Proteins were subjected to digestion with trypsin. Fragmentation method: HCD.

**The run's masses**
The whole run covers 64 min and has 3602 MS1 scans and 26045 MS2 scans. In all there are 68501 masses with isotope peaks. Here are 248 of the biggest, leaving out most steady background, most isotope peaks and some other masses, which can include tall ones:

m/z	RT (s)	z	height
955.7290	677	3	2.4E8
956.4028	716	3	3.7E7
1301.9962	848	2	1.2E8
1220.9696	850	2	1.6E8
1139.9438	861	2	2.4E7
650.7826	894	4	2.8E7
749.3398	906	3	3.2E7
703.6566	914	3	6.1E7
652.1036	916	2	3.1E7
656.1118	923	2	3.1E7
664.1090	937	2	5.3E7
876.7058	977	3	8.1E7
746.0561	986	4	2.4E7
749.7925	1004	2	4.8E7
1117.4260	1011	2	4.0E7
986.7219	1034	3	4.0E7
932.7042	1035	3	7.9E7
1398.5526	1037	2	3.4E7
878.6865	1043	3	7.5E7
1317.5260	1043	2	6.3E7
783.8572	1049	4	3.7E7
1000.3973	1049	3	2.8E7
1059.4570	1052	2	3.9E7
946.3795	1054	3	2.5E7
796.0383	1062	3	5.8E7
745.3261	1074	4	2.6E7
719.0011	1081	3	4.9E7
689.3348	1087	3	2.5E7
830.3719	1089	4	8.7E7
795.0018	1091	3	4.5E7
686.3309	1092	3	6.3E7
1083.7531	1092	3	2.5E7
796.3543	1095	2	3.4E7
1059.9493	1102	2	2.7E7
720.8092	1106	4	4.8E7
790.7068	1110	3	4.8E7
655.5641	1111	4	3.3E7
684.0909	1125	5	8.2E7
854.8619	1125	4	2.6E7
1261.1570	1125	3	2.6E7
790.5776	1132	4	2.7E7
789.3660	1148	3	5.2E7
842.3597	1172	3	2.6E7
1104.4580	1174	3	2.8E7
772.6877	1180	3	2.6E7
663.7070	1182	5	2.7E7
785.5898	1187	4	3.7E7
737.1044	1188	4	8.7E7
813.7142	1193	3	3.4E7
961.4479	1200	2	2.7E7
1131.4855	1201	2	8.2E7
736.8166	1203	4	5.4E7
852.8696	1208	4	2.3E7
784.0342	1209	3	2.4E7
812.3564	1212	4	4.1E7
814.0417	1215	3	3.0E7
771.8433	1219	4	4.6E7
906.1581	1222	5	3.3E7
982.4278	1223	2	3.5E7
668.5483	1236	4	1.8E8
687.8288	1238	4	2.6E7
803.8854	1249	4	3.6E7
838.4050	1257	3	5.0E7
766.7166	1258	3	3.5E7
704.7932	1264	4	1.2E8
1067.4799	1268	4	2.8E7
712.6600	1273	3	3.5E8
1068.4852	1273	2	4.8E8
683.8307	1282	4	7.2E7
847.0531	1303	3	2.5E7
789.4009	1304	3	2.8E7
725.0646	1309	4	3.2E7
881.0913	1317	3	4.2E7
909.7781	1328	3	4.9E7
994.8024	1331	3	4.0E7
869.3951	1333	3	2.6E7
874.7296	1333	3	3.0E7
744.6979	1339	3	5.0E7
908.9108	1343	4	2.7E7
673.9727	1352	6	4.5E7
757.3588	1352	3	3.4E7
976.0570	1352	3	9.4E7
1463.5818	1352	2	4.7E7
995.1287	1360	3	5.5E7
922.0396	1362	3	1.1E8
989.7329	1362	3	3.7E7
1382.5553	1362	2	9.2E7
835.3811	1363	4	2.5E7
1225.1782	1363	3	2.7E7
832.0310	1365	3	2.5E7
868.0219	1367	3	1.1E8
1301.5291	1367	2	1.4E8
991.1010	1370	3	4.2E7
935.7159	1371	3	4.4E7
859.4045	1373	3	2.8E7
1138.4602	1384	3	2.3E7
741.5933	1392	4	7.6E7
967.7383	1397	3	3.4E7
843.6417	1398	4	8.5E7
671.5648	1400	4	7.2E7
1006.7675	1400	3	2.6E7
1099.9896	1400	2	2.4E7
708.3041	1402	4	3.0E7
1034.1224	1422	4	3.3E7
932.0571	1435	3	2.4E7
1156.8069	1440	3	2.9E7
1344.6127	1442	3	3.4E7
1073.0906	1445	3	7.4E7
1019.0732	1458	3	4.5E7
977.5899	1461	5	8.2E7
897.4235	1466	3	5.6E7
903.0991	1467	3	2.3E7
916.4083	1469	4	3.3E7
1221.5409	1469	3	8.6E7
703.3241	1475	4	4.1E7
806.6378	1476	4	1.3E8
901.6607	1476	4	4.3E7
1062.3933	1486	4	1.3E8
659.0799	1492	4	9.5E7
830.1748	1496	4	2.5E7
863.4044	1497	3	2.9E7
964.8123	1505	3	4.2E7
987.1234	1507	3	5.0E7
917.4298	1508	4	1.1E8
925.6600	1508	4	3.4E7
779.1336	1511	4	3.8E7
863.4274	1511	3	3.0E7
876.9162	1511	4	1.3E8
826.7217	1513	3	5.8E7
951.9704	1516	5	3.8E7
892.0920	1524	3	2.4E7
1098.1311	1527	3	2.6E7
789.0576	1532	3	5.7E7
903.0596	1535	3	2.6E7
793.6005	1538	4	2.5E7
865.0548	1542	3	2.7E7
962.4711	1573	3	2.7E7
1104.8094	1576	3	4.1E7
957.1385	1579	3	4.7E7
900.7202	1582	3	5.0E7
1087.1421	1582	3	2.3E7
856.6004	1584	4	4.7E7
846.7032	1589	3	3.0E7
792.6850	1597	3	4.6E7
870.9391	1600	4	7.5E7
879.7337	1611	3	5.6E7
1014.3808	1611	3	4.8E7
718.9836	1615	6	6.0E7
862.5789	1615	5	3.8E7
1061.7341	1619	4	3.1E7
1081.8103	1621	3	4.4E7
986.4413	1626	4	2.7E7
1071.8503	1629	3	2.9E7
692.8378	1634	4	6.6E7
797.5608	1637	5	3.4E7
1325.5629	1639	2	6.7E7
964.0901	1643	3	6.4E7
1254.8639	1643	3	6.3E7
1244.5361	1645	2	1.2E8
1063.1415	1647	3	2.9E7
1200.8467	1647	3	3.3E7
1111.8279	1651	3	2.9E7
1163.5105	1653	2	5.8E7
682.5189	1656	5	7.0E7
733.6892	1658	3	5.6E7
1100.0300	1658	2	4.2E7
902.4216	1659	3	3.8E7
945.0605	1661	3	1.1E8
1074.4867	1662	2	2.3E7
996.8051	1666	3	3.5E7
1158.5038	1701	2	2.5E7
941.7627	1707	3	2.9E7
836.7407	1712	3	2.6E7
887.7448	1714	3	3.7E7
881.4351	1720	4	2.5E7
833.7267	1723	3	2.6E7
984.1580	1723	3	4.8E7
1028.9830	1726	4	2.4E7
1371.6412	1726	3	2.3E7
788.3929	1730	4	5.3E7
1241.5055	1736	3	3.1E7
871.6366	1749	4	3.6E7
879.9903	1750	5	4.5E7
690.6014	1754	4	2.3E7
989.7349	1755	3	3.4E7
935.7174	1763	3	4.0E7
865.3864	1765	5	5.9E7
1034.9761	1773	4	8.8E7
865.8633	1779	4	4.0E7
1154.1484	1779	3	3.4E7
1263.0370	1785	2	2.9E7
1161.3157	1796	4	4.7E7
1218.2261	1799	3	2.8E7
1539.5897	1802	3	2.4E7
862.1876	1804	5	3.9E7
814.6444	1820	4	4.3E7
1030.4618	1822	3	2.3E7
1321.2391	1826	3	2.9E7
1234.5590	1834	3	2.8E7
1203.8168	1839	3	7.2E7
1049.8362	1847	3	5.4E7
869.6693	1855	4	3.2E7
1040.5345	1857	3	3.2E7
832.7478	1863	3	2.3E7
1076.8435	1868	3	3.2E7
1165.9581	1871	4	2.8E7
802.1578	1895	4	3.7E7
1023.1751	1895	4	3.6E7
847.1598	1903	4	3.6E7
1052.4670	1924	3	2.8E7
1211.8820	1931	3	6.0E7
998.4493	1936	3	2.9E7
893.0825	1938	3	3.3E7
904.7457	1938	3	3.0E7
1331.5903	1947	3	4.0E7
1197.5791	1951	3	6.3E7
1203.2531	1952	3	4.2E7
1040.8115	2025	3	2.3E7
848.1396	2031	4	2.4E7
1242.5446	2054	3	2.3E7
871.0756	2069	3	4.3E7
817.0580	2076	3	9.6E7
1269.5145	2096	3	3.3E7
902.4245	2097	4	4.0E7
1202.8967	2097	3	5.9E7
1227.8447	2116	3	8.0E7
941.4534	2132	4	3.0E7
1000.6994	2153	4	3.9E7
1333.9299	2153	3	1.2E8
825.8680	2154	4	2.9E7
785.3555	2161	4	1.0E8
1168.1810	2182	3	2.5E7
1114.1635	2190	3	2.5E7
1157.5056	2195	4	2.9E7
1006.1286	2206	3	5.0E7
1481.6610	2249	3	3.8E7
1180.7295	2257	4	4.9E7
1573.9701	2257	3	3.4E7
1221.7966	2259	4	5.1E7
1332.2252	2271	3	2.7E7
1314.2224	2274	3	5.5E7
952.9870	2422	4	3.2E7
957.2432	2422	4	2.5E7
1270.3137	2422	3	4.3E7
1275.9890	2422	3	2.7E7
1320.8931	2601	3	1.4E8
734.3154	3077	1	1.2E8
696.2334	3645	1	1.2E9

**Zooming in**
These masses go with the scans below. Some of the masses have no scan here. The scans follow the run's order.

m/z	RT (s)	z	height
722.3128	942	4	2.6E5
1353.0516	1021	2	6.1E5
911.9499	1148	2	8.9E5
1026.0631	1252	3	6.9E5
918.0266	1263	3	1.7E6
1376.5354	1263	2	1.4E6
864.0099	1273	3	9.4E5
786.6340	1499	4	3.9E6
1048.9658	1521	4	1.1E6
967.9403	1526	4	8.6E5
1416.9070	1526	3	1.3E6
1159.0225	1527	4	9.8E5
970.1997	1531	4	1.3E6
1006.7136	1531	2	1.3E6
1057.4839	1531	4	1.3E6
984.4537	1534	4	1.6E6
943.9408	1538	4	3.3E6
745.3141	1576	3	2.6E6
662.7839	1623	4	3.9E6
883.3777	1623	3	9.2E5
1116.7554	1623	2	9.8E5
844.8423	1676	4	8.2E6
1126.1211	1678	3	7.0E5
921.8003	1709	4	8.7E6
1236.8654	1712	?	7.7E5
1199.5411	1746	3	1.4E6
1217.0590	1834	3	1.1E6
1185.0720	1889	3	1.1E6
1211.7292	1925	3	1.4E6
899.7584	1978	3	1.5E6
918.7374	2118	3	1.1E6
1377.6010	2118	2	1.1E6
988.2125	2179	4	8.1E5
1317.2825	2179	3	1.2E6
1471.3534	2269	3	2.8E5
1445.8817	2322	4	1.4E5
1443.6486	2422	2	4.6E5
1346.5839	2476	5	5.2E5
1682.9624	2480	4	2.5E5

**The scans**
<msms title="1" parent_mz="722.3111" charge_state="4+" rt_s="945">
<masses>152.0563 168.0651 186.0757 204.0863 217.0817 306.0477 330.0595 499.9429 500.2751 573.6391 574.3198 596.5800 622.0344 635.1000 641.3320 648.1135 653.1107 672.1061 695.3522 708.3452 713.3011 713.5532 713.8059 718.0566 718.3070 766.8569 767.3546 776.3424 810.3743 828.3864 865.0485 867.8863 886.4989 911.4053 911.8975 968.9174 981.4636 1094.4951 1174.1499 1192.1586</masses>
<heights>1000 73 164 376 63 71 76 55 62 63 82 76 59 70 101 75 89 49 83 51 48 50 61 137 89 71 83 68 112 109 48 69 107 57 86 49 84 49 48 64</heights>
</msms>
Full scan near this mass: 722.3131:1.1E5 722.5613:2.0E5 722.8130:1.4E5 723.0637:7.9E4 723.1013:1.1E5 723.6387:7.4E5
Fragment assignments:
574.3198  y6
886.4989  y9 +PSK
766.8569  y15^2+
810.3743  y16^2+ +S
867.8863  y17^2+ +D
911.4053  y18^2+ +S
968.9174  y19^2+ +D
776.3424  b8
718.0566  precursor-17^4+
718.3070  precursor-17^4+ isotope
767.3546  y15^2+ isotope
Proposed peptide: KAAESSSDSSDSDSSEDDEAPSKPAGTTK (confidence 0.90)

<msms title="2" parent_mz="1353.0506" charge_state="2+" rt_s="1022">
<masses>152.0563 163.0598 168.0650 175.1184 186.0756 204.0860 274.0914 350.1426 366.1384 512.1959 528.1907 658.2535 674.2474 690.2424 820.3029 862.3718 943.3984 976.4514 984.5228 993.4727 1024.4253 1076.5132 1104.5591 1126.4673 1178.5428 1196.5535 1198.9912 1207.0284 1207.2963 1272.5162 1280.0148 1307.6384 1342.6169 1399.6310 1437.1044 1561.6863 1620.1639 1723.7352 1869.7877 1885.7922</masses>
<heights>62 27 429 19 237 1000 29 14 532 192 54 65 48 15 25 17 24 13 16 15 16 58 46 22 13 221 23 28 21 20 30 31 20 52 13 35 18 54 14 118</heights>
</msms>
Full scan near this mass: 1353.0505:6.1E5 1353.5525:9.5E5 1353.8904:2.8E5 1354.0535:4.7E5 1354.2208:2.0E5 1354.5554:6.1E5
Fragment assignments: none made
Proposed peptide: unknown

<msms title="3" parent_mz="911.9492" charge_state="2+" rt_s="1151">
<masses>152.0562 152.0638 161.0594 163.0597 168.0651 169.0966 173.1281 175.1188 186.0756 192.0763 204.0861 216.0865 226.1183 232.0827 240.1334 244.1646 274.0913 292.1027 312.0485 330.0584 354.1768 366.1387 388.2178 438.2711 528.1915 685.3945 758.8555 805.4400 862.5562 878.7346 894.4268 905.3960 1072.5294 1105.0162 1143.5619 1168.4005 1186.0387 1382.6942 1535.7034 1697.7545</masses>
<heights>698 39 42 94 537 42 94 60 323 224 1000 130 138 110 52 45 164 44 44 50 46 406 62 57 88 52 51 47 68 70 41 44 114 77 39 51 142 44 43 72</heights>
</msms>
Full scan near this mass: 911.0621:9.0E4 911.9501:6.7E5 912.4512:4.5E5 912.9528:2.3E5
Fragment assignments:
388.2178  y4
1072.5294  y11
1143.5619  y12 +A
1382.6942  y15 +PAA
226.1183  b2 +PQ
354.1768  b3 +Q
Proposed peptide: PQQSPAAAPGGTDEKPSGK (confidence 0.85)

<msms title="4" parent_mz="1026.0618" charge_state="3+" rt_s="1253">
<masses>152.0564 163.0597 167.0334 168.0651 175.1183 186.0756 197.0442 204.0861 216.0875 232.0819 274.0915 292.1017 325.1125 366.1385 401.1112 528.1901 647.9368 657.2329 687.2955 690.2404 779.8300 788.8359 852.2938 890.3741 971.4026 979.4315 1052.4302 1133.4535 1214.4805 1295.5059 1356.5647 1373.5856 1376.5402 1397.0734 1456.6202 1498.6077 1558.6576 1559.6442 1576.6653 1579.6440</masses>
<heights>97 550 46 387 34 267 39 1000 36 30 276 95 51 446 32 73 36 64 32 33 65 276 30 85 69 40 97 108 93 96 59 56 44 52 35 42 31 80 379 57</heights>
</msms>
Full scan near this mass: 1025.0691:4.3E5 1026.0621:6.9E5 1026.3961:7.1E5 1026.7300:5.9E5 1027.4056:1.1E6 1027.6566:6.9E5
Fragment assignments: none made
Proposed peptide: no reliable match

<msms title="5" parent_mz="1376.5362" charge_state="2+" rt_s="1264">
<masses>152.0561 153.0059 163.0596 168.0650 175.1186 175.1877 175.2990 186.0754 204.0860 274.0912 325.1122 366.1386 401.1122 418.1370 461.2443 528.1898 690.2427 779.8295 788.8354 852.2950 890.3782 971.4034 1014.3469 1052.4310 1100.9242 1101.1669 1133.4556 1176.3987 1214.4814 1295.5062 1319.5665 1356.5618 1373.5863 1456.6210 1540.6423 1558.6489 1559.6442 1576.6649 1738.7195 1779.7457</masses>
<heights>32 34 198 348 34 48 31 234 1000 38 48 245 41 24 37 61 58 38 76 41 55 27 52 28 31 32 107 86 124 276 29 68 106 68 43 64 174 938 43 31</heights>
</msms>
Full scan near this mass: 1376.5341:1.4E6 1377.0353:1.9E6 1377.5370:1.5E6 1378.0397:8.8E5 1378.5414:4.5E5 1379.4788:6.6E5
Fragment assignments:
175.1186  y1 +R
461.2443  y4 +GTQ
418.1370  b3 +QEC[Carbamidomethyl]
401.1122  b3-17
168.0650  oxonium HexNAc-2H2O
186.0754  oxonium HexNAc-H2O
204.0860  oxonium HexNAc
366.1386  oxonium HexHexNAc
528.1898  oxonium Hex2HexNAc
788.8354  Y1^2+
890.3782  Y2^2+
971.4034  Y3^2+
1052.4310  Y4^2+
1133.4556  Y5^2+
1373.5863  Y0
1576.6649  Y1
1779.7457  Y2
Proposed peptide: QEC[Carbamidomethyl]YAFNGTQR, glycosylated (about 1378 Da of glycan, composition uncertain) (confidence 0.90)

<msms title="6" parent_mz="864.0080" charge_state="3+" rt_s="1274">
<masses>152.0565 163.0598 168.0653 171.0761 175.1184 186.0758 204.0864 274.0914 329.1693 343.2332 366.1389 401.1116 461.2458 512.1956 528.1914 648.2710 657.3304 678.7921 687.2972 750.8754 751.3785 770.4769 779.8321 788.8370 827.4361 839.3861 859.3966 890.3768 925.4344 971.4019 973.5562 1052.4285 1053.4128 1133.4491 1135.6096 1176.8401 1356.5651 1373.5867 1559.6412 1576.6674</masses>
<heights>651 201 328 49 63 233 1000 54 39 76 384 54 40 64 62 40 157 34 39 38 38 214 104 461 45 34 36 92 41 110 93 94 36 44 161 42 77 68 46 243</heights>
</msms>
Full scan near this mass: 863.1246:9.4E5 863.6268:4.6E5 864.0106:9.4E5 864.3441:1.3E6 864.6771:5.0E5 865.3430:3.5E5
Fragment assignments:
175.1184  y1 +R
461.2458  y4 +GTQ
401.1116  b3-17
1053.4128  b9-18
168.0653  oxonium HexNAc-2H2O
186.0758  oxonium HexNAc-H2O
204.0864  oxonium HexNAc
366.1389  oxonium HexHexNAc
528.1914  oxonium Hex2HexNAc
687.2972  Y0^2+
788.8370  Y1^2+
890.3768  Y2^2+
971.4019  Y3^2+
1052.4285  Y4^2+
1133.4491  Y5^2+
1373.5867  Y0
1576.6674  Y1
Proposed peptide: QEC[Carbamidomethyl]YAFNGTQR plus an N-glycan near 1216 Da; its composition is open (confidence 0.90)

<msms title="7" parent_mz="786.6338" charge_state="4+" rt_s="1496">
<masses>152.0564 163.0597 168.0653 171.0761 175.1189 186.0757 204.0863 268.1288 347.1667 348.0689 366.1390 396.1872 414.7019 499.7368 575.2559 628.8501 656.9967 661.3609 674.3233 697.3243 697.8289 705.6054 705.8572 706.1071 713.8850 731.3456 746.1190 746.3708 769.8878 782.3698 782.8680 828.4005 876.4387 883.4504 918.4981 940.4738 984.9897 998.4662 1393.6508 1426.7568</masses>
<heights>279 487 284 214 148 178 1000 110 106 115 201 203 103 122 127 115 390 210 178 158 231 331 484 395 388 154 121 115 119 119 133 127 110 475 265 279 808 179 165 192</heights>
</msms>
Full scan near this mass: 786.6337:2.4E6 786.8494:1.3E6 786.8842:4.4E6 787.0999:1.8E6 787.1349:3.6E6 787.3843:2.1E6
Fragment assignments:
175.1189  y1 +R
705.8572  y12^2+
769.8878  y13^2+ +Q
1393.6508  y12-17
697.3243  y12-17^2+
782.3698  precursor-17^4+
697.8289  y12-17^2+ isotope
Proposed peptide: YFVSLFEDKTDLFQDVKWSDFGFPGR (confidence 0.60)

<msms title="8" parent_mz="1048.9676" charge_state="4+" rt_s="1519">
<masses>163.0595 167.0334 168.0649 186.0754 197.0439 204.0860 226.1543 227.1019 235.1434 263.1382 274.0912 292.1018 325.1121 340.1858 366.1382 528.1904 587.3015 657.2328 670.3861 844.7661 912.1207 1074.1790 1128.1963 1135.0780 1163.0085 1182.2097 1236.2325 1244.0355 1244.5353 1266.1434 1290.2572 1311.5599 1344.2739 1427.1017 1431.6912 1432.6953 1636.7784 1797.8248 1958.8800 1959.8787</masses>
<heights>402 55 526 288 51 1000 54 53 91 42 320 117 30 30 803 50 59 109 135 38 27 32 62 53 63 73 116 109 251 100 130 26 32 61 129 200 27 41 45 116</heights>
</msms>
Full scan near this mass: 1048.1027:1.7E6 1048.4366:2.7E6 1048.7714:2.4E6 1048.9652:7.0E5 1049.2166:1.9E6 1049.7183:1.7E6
Fragment assignments: none made
Proposed peptide: not identified

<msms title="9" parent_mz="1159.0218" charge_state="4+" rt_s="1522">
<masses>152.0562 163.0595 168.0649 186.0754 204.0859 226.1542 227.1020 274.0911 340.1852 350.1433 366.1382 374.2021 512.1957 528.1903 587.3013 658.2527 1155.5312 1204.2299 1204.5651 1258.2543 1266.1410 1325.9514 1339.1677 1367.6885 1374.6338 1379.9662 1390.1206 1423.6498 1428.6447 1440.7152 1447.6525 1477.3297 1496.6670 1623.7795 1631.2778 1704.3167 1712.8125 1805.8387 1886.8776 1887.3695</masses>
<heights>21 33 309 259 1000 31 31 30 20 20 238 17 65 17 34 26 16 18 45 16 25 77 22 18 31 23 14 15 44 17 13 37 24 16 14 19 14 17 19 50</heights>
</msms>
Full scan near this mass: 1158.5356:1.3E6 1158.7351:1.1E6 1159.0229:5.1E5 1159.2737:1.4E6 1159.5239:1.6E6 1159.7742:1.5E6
Fragment assignments: none made
Proposed peptide: unassigned

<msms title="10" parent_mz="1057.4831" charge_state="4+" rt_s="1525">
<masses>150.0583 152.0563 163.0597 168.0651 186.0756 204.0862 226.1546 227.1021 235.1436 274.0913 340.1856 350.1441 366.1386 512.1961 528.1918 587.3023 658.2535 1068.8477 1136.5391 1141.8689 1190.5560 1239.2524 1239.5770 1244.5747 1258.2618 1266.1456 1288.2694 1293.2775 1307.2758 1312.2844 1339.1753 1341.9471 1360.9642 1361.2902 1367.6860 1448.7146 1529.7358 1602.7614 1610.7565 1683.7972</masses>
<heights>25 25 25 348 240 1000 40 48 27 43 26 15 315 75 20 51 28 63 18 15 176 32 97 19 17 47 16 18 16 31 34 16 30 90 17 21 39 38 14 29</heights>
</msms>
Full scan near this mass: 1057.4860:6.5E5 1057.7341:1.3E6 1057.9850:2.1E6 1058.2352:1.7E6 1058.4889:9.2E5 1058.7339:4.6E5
Fragment assignments: none made
Proposed peptide: no confident match

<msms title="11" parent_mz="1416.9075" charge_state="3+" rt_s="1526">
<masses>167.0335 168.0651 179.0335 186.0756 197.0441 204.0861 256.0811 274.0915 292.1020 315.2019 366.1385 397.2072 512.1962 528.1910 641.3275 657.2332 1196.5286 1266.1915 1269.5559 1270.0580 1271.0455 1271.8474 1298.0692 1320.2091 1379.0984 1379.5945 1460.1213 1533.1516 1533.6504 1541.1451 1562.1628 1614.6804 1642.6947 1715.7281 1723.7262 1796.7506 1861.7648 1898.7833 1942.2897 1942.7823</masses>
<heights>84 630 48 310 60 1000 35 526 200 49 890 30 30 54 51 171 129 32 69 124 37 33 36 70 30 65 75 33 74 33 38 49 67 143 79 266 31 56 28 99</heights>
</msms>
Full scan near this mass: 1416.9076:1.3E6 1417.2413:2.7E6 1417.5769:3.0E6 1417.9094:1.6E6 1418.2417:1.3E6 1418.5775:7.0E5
Fragment assignments: none made
Proposed peptide: unassigned

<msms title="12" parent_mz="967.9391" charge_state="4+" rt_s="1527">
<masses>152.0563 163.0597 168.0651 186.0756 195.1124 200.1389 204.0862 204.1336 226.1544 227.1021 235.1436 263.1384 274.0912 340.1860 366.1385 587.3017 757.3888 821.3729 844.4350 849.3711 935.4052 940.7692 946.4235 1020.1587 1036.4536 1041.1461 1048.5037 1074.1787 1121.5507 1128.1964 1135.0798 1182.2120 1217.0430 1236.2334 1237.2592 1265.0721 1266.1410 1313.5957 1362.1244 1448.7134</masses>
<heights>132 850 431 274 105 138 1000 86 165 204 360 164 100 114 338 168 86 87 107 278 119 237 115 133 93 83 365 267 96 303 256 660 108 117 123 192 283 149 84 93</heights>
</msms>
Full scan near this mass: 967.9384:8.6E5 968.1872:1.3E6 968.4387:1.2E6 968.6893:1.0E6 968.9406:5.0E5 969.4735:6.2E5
Fragment assignments: none made
Proposed peptide: no peptide assigned

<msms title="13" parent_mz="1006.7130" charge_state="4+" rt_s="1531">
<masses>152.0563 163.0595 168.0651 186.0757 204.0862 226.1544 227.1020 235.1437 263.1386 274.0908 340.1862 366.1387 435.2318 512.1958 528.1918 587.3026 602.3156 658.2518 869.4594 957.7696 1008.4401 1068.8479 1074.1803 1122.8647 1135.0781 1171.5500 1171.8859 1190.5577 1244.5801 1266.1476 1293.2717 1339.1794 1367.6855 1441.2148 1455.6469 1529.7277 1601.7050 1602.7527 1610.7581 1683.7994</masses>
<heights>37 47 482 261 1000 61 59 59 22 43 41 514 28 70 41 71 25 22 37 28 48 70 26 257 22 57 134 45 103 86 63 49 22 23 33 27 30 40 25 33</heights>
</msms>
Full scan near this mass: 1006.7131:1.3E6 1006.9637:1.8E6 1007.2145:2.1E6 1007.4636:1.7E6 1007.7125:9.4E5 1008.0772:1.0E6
Fragment assignments: none made
Proposed peptide: no confident match

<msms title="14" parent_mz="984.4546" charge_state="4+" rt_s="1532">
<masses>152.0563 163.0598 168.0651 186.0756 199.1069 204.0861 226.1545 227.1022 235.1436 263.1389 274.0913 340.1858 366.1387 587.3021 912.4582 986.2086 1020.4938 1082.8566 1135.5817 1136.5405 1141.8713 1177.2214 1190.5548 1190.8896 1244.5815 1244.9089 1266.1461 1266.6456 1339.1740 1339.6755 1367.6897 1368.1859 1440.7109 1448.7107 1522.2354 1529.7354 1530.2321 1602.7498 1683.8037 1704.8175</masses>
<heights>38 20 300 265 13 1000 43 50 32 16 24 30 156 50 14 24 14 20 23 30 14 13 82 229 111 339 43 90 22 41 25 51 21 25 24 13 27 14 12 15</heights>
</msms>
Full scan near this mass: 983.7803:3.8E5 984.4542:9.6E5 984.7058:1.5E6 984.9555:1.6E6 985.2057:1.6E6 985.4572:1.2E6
Fragment assignments: none made
Proposed peptide: unknown

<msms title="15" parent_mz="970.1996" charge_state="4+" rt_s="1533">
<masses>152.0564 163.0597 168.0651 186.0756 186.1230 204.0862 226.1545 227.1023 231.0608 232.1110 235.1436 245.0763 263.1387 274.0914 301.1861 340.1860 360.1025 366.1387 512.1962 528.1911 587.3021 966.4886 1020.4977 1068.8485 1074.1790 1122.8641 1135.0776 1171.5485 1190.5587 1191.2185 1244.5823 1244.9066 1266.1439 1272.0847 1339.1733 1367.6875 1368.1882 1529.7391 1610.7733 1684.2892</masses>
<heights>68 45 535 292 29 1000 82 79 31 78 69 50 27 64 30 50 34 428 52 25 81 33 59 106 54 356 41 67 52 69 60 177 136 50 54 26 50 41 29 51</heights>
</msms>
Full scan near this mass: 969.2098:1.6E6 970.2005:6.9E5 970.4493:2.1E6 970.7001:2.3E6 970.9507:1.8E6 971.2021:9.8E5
Fragment assignments: none made
Proposed peptide: not identified

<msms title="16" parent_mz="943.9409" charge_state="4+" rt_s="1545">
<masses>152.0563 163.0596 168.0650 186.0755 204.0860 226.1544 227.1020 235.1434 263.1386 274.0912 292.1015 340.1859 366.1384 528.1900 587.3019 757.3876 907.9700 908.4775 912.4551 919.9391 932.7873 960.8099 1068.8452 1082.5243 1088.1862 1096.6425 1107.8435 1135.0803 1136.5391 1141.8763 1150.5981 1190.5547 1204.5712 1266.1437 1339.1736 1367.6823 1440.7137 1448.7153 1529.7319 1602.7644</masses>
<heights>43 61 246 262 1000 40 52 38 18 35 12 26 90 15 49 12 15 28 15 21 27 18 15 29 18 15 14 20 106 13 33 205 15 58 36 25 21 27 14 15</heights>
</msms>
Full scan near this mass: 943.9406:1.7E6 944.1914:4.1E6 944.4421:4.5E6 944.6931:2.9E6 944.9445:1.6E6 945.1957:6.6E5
Fragment assignments: none made
Proposed peptide: unknown

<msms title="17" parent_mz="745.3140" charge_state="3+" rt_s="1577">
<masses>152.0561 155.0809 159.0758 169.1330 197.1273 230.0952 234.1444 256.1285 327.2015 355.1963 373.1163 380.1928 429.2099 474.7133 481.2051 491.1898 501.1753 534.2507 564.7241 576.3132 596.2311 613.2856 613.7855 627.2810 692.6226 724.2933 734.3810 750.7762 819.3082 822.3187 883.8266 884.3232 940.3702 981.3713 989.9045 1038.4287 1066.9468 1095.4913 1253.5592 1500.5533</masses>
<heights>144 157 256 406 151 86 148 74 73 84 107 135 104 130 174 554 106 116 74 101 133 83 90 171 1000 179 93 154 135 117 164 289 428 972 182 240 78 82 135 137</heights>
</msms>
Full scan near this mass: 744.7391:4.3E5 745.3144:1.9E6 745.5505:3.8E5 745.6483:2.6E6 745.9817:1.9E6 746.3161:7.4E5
Fragment assignments:
234.1444  y2 +SK
481.2051  y4 +C[Carbamidomethyl]S
596.2311  y5 +D
724.2933  y6 +Q
884.3232  y7 +C[Carbamidomethyl]
981.3713  y8 +P
491.1898  y8^2+
564.7241  y9^2+ +F
1500.5533  y12 +PDC[Carbamidomethyl]
750.7762  y12^2+
819.3082  y13^2+ +H
883.8266  y14^2+ +E
940.3702  y15^2+ +L
989.9045  y16^2+ +V
1038.4287  y17^2+ +P
692.6226  y17^3+
1066.9468  y18^2+ +G
159.0758  b2 +TG
256.1285  b3 +P
355.1963  b4 +V
734.3810  b7 +LEH
1253.5592  b11
627.2810  b11^2+
327.2015  a4
155.0809  internal-GP
169.1330  internal-PV-28
197.1273  internal-PV
373.1163  internal-PDC[Carbamidomethyl]
380.1928  internal-LEH
501.1753  internal-PC[Carbamidomethyl]QD
576.3132  internal-PVLEH
Proposed peptide: TGPVLEHPDC[Carbamidomethyl]FPC[Carbamidomethyl]QDC[Carbamidomethyl]SSK (confidence 0.99)

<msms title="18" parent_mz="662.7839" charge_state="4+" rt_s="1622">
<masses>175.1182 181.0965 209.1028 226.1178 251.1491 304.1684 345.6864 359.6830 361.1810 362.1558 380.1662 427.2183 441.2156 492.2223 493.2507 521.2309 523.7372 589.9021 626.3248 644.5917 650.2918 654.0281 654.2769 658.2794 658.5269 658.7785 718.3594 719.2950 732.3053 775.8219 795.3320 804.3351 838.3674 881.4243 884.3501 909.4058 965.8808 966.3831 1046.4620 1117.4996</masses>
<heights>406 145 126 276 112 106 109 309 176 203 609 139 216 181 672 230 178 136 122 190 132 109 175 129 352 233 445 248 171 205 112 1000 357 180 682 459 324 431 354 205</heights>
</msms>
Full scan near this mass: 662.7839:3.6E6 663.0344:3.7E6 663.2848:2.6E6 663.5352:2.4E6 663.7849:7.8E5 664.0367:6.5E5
Fragment assignments:
175.1182  y1 +R
361.1810  y3 +AD
181.0965  y3^2+
492.2223  y4 +M
650.2918  y6 +SA
838.3674  y8 +ST
909.4058  y9 +A
1046.4620  y10 +H
523.7372  y10^2+
1117.4996  y11 +A
732.3053  y13^2+ +C[Carbamidomethyl]W
775.8219  y14^2+ +S
804.3351  y15^2+ +G
884.3501  y16^2+ +C[Carbamidomethyl]
589.9021  y16^3+
965.8808  y17^2+ +Y
719.2950  y19^3+ +PQ
380.1662  b3 +NQH
493.2507  b4 +I
718.3594  b6 +PQ
359.6830  b6^2+
881.4243  b7 +Y
441.2156  b7^2+
521.2309  b8^2+ +C[Carbamidomethyl]
795.3320  y15-18^2+
362.1558  b3-18
658.2794  precursor-18^4+
658.5269  precursor-17^4+
209.1028  internal-AH
226.1178  internal-PQ
251.1491  internal-HI
658.7785  precursor-17^4+ isotope
966.3831  y17^2+ isotope
Proposed peptide: NQHIPQYC[Carbamidomethyl]GSC[Carbamidomethyl]WAHASTSAMADR (confidence 0.99)

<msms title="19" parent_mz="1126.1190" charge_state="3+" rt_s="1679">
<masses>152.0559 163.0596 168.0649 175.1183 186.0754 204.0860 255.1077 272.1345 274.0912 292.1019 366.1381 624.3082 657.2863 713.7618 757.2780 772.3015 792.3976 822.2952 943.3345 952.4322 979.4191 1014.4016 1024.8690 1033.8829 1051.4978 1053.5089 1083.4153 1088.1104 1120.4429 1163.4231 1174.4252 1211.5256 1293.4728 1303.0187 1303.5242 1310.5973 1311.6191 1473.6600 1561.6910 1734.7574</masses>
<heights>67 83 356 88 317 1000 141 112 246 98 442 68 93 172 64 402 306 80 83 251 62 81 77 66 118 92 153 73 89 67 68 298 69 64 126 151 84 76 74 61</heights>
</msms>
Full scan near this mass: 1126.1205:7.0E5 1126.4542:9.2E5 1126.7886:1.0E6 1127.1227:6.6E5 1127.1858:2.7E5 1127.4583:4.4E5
Fragment assignments:
175.1183  y1 +R
624.3082  y6
792.3976  y8 +PA
952.4322  y9 +C[Carbamidomethyl]
1051.4978  y10 +V
1211.5256  y11 +C[Carbamidomethyl]
1310.5973  y12 +V
1473.6600  y13 +Y
1734.7574  y16 +SSS
1303.0187  y24^2+
272.1345  b2 +DR
772.3015  b6
1014.4016  b9 +GGQ
1174.4252  b10 +C[Carbamidomethyl]
713.7618  b12^2+ +HD
757.2780  b13^2+ +S
1033.8829  b18^2+
1083.4153  b19^2+ +V
1163.4231  b20^2+ +C[Carbamidomethyl]
255.1077  b2-17
1293.4728  b11-18
943.3345  b17-18^2+
1024.8690  b18-18^2+
1120.4429  precursor-17^3+
1303.5242  y24^2+ isotope
Proposed peptide: DRPC[Carbamidomethyl]QN[Deamidated]GGQC[Carbamidomethyl]HDSESSSYVC[Carbamidomethyl]VC[Carbamidomethyl]PAGFTGSR (confidence 0.99)

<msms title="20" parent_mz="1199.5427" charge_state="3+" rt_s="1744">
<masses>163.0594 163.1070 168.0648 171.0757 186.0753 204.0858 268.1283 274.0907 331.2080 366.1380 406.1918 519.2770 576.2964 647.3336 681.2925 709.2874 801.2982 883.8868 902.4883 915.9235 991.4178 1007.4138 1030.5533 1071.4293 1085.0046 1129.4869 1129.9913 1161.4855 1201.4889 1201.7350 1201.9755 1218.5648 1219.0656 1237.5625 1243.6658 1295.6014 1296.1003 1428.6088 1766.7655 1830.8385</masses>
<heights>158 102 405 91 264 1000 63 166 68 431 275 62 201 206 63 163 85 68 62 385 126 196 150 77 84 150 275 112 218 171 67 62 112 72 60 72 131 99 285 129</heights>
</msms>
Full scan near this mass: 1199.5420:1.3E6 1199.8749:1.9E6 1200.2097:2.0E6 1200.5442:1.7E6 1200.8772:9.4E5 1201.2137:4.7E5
Fragment assignments: none made
Proposed peptide: unknown

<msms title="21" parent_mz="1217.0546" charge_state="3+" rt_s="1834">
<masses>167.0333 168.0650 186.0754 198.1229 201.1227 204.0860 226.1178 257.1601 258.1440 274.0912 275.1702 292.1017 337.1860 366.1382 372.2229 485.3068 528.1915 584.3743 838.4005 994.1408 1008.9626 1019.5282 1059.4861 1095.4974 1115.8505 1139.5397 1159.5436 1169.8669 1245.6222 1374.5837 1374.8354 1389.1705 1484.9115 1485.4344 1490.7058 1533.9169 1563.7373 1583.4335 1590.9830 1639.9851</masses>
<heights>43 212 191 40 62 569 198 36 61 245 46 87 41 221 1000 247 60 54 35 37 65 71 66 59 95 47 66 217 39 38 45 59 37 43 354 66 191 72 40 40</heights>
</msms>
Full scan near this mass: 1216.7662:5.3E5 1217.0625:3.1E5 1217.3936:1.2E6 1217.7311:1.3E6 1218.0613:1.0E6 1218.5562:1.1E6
Fragment assignments:
275.1702  y2 +QK
372.2229  y3 +P
485.3068  y4 +I
584.3743  y5 +V
257.1601  y2-18
258.1440  y2-17
201.1227  a2
Proposed peptide: EVEEDS[Phospho]EDEEM[Oxidation]S[Phospho]EDEEDDS[Phospho]S[Phospho]GEEVVIPQK (confidence 0.40)

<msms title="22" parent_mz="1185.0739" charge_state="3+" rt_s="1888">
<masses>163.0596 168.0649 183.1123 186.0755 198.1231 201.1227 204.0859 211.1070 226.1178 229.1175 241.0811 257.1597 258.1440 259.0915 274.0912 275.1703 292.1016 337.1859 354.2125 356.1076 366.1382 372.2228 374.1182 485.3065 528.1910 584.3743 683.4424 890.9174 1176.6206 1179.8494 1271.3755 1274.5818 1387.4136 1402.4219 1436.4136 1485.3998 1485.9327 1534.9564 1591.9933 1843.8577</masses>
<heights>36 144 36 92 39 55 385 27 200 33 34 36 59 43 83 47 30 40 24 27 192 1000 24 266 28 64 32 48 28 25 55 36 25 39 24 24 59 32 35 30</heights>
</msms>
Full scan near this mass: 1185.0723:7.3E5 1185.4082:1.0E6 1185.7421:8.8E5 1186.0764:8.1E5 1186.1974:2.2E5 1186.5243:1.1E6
Fragment assignments:
275.1703  y2 +QK
372.2228  y3 +P
485.3065  y4 +I
584.3743  y5 +V
683.4424  y6 +V
229.1175  b2 +EV
1271.3755  b10
1402.4219  b11 +M
257.1597  y2-18
258.1440  y2-17
354.2125  y3-18
211.1070  b2-18
201.1227  a2
198.1231  internal-PQ-28
226.1178  internal-PQ
241.0811  internal-EE-18
259.0915  internal-EE
356.1076  internal-EED-18
374.1182  internal-EED
Proposed peptide: EVEEDS[Phospho]EDEEMSEDEEDDS[Phospho]S[Phospho]GEEVVIPQK (confidence 0.35) or EVEEDS[Phospho]EDEEMS[Phospho]EDEEDDSS[Phospho]GEEVVIPQK (confidence 0.25) or EVEEDS[Phospho]EDEEMS[Phospho]EDEEDDS[Phospho]SGEEVVIPQK (confidence 0.20)
The site of the modification is ambiguous.

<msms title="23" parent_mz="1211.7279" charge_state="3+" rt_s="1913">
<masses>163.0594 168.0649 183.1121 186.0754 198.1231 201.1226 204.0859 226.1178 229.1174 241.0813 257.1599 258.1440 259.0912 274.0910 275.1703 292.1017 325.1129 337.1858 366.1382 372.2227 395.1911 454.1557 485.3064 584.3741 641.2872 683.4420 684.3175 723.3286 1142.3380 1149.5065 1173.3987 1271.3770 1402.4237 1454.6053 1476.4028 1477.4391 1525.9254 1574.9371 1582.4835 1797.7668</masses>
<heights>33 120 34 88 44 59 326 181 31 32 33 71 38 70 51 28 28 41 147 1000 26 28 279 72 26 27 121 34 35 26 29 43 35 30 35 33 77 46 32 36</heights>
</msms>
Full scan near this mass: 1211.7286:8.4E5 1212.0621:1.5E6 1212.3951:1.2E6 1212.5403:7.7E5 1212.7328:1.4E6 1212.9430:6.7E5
Fragment assignments:
275.1703  y2 +QK
372.2227  y3 +P
485.3064  y4 +I
584.3741  y5 +V
683.4420  y6 +V
229.1174  b2 +EV
1142.3380  b9
1271.3770  b10 +E
1402.4237  b11 +M
257.1599  y2-18
258.1440  y2-17
1173.3987  b10-98
201.1226  a2
198.1231  internal-PQ-28
226.1178  internal-PQ
241.0813  internal-EE-18
259.0912  internal-EE
Proposed peptide: EVEEDS[Phospho]EDEEMS[Phospho]EDEEDDS[Phospho]S[Phospho]GEEVVIPQK (confidence 0.80)

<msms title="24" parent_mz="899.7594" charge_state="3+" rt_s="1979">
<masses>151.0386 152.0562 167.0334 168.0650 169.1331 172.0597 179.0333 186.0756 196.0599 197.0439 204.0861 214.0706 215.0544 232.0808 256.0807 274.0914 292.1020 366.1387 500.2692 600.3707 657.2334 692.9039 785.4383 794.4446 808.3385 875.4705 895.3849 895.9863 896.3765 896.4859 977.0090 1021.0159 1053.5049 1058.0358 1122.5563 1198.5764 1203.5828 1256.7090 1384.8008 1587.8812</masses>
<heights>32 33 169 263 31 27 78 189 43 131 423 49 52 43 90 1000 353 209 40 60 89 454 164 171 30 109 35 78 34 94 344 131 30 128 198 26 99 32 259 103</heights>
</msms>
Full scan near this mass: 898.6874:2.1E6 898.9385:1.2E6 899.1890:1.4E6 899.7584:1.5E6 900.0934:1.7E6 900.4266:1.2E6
Fragment assignments: none made
Proposed peptide: no peptide assigned

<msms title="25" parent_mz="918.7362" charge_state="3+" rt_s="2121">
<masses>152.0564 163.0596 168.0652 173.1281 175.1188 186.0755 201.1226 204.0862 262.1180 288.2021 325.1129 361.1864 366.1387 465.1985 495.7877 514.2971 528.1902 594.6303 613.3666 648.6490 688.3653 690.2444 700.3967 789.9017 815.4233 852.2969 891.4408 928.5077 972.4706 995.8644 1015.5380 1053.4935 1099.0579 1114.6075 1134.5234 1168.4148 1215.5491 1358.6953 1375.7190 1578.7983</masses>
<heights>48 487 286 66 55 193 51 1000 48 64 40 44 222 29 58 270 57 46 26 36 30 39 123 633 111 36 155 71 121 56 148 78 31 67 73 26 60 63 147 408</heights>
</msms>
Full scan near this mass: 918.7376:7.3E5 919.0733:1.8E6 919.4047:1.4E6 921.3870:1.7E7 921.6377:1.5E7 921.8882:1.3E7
Fragment assignments:
175.1188  y1 +R
288.2021  y2 +L
514.2971  y4 +PE
613.3666  y5 +V
700.3967  y6 +S
815.4233  y7 +D
928.5077  y8 +L
1015.5380  y9 +S
1114.6075  y10 +V
262.1180  b2 +FN
361.1864  b3 +V
168.0652  oxonium HexNAc-2H2O
186.0755  oxonium HexNAc-H2O
204.0862  oxonium HexNAc
366.1387  oxonium HexHexNAc
528.1902  oxonium Hex2HexNAc
594.6303  Y2^3+
648.6490  Y3^3+
688.3653  Y0^2+
789.9017  Y1^2+
891.4408  Y2^2+
972.4706  Y3^2+
1053.4935  Y4^2+
1134.5234  Y5^2+
1375.7190  Y0
1578.7983  Y1
173.1281  internal-SL-28
201.1226  internal-SL
Proposed peptide: FN[Glycan:HexNAc2Hex6]VSLDSVPELR (confidence 0.90)

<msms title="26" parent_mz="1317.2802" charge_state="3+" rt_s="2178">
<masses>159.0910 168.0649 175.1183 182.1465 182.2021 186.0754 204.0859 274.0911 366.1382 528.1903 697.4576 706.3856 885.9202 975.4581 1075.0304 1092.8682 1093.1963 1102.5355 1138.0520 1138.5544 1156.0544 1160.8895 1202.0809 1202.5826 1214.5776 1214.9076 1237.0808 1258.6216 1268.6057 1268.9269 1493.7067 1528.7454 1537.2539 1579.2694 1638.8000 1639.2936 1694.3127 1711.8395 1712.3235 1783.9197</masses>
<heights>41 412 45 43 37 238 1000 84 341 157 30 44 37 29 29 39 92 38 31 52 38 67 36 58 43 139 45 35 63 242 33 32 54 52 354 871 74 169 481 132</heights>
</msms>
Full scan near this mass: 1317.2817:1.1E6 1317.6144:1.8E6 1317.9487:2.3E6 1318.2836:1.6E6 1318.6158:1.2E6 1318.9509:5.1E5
Fragment assignments:
175.1183  y1 +R
706.3856  y6
1102.5355  y20^2+
1138.0520  y21^2+ +A
1202.0809  y22^2+ +Q
1258.6216  y23^2+ +L
168.0649  oxonium HexNAc-2H2O
186.0754  oxonium HexNAc-H2O
204.0859  oxonium HexNAc
366.1382  oxonium HexHexNAc
528.1903  oxonium Hex2HexNAc
1092.8682  Y1^3+
1214.5776  Y3^3+
1537.2539  Y0^2+
1638.8000  Y1^2+
159.0910  W immonium
1093.1963  Y1^3+ isotope
1138.5544  y21^2+ isotope
1202.5826  y22^2+ isotope
1214.9076  Y3^3+ isotope
1639.2936  Y1^2+ isotope
Proposed peptide: VNGTWLQAGVVSWGEGC[Carbamidomethyl]AQPNRPGIYTR with an N-glycan of about 876 Da, composition not settled (confidence 0.90)

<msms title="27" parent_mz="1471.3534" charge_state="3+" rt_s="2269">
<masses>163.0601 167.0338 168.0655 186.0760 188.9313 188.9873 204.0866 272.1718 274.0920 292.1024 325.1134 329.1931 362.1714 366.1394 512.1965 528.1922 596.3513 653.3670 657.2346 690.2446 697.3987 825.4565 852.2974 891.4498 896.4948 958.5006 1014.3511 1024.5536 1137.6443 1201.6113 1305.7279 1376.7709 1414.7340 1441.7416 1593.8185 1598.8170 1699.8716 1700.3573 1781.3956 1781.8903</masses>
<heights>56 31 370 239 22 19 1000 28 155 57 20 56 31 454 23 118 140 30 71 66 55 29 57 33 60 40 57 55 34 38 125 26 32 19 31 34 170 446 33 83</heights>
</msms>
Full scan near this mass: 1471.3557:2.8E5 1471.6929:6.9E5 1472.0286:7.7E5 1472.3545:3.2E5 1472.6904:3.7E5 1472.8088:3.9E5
Fragment assignments: none made
Proposed peptide: none found

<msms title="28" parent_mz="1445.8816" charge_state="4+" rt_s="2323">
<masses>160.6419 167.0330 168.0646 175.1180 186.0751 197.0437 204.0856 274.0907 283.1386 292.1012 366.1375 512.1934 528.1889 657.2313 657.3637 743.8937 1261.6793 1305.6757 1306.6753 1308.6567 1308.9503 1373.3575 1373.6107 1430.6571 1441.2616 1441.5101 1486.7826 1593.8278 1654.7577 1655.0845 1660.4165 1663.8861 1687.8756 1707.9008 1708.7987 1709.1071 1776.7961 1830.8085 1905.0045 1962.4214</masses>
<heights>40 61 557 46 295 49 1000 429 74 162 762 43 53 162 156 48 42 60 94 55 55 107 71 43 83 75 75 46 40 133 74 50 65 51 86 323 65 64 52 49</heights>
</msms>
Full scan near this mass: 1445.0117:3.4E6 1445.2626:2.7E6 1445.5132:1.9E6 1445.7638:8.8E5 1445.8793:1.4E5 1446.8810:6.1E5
Fragment assignments: none made
Proposed peptide: no peptide assigned

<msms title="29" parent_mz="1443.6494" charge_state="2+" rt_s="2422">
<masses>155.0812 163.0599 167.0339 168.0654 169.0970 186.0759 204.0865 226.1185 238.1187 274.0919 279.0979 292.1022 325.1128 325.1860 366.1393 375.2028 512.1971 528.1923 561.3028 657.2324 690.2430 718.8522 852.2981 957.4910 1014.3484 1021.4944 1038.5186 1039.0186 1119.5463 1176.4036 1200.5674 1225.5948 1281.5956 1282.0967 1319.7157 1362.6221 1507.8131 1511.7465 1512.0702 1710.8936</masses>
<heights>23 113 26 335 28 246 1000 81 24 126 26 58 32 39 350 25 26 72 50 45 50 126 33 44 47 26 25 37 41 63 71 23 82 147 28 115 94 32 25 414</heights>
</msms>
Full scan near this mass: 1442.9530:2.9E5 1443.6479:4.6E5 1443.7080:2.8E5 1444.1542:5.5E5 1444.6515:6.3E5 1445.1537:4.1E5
Fragment assignments: none made
Proposed peptide: unknown

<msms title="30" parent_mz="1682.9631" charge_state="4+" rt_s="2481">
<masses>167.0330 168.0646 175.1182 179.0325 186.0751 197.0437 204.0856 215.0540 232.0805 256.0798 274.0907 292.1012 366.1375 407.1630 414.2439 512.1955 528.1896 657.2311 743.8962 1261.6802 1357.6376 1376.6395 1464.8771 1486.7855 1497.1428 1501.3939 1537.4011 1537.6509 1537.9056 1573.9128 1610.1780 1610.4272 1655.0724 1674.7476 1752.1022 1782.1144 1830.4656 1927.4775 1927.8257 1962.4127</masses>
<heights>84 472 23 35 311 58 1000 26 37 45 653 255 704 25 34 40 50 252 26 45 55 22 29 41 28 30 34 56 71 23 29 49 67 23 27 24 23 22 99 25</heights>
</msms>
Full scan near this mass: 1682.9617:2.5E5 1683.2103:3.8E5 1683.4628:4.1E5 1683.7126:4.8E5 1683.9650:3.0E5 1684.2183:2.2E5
Fragment assignments: none made
Proposed peptide: none found

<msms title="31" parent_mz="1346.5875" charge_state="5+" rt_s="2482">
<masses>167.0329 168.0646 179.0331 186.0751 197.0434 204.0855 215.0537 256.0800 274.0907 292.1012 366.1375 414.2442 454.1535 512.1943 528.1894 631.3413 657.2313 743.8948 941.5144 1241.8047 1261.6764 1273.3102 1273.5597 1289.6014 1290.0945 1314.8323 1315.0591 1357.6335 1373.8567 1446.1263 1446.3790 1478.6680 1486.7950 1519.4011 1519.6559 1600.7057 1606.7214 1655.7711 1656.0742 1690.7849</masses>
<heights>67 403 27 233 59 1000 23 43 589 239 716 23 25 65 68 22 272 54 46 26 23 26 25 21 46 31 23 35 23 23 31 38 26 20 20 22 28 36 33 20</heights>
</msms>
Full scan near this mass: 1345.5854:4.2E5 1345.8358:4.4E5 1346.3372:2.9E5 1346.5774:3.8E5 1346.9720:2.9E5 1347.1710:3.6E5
Fragment assignments: none made
Proposed peptide: unknown

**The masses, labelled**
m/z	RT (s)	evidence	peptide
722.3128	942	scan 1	KAAESSSDSSDSDSSEDDEAPSKPAGTTK
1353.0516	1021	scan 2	unknown
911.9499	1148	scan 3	PQQSPAAAPGGTDEKPSGK
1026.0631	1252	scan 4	unknown
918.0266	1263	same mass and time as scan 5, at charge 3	QEC[Carbamidomethyl]YAFNGTQR, glycosylated (about 1378 Da of glycan, composition uncertain)
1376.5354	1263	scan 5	QEC[Carbamidomethyl]YAFNGTQR with an N-glycan of about 1378 Da, composition not settled
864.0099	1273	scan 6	QEC[Carbamidomethyl]YAFNGTQR carrying about 1216 Da of N-glycan of unsettled composition
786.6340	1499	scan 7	YFVSLFEDKTDLFQDVKWSDFGFPGR (uncertain)
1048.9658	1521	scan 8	unknown
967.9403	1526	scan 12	unknown
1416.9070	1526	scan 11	unknown
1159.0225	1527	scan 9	unknown
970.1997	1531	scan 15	unknown
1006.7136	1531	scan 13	unknown
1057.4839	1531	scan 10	unknown
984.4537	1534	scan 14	unknown
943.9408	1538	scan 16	unknown
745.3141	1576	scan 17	TGPVLEHPDC[Carbamidomethyl]FPC[Carbamidomethyl]QDC[Carbamidomethyl]SSK
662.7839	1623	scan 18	NQHIPQYC[Carbamidomethyl]GSC[Carbamidomethyl]WAHASTSAMADR
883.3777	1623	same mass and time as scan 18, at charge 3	NQHIPQYC[Carbamidomethyl]GSC[Carbamidomethyl]WAHASTSAMADR
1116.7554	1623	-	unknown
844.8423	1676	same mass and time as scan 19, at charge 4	DRPC[Carbamidomethyl]QN[Deamidated]GGQC[Carbamidomethyl]HDSESSSYVC[Carbamidomethyl]VC[Carbamidomethyl]PAGFTGSR
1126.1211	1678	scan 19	DRPC[Carbamidomethyl]QN[Deamidated]GGQC[Carbamidomethyl]HDSESSSYVC[Carbamidomethyl]VC[Carbamidomethyl]PAGFTGSR
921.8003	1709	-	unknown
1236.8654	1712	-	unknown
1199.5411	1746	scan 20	unknown
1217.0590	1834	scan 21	EVEEDS[Phospho]EDEEM[Oxidation]S[Phospho]EDEEDDS[Phospho]S[Phospho]GEEVVIPQK (only a guess)
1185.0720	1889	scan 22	EVEEDS[Phospho]EDEEMSEDEEDDS[Phospho]S[Phospho]GEEVVIPQK (only a guess)
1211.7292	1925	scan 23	EVEEDS[Phospho]EDEEMS[Phospho]EDEEDDS[Phospho]S[Phospho]GEEVVIPQK (uncertain)
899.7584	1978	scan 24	unknown
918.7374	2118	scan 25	FN[Glycan:HexNAc2Hex6]VSLDSVPELR
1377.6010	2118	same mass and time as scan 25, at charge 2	FN[Glycan:HexNAc2Hex6]VSLDSVPELR
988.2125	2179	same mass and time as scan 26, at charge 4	VNGTWLQAGVVSWGEGC[Carbamidomethyl]AQPNRPGIYTR, glycosylated (about 876 Da of glycan, composition uncertain)
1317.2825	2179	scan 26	VNGTWLQAGVVSWGEGC[Carbamidomethyl]AQPNRPGIYTR carrying about 876 Da of N-glycan of unsettled composition
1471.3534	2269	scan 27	unknown
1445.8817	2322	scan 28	unknown
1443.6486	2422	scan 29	unknown
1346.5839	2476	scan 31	unknown
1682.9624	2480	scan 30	unknown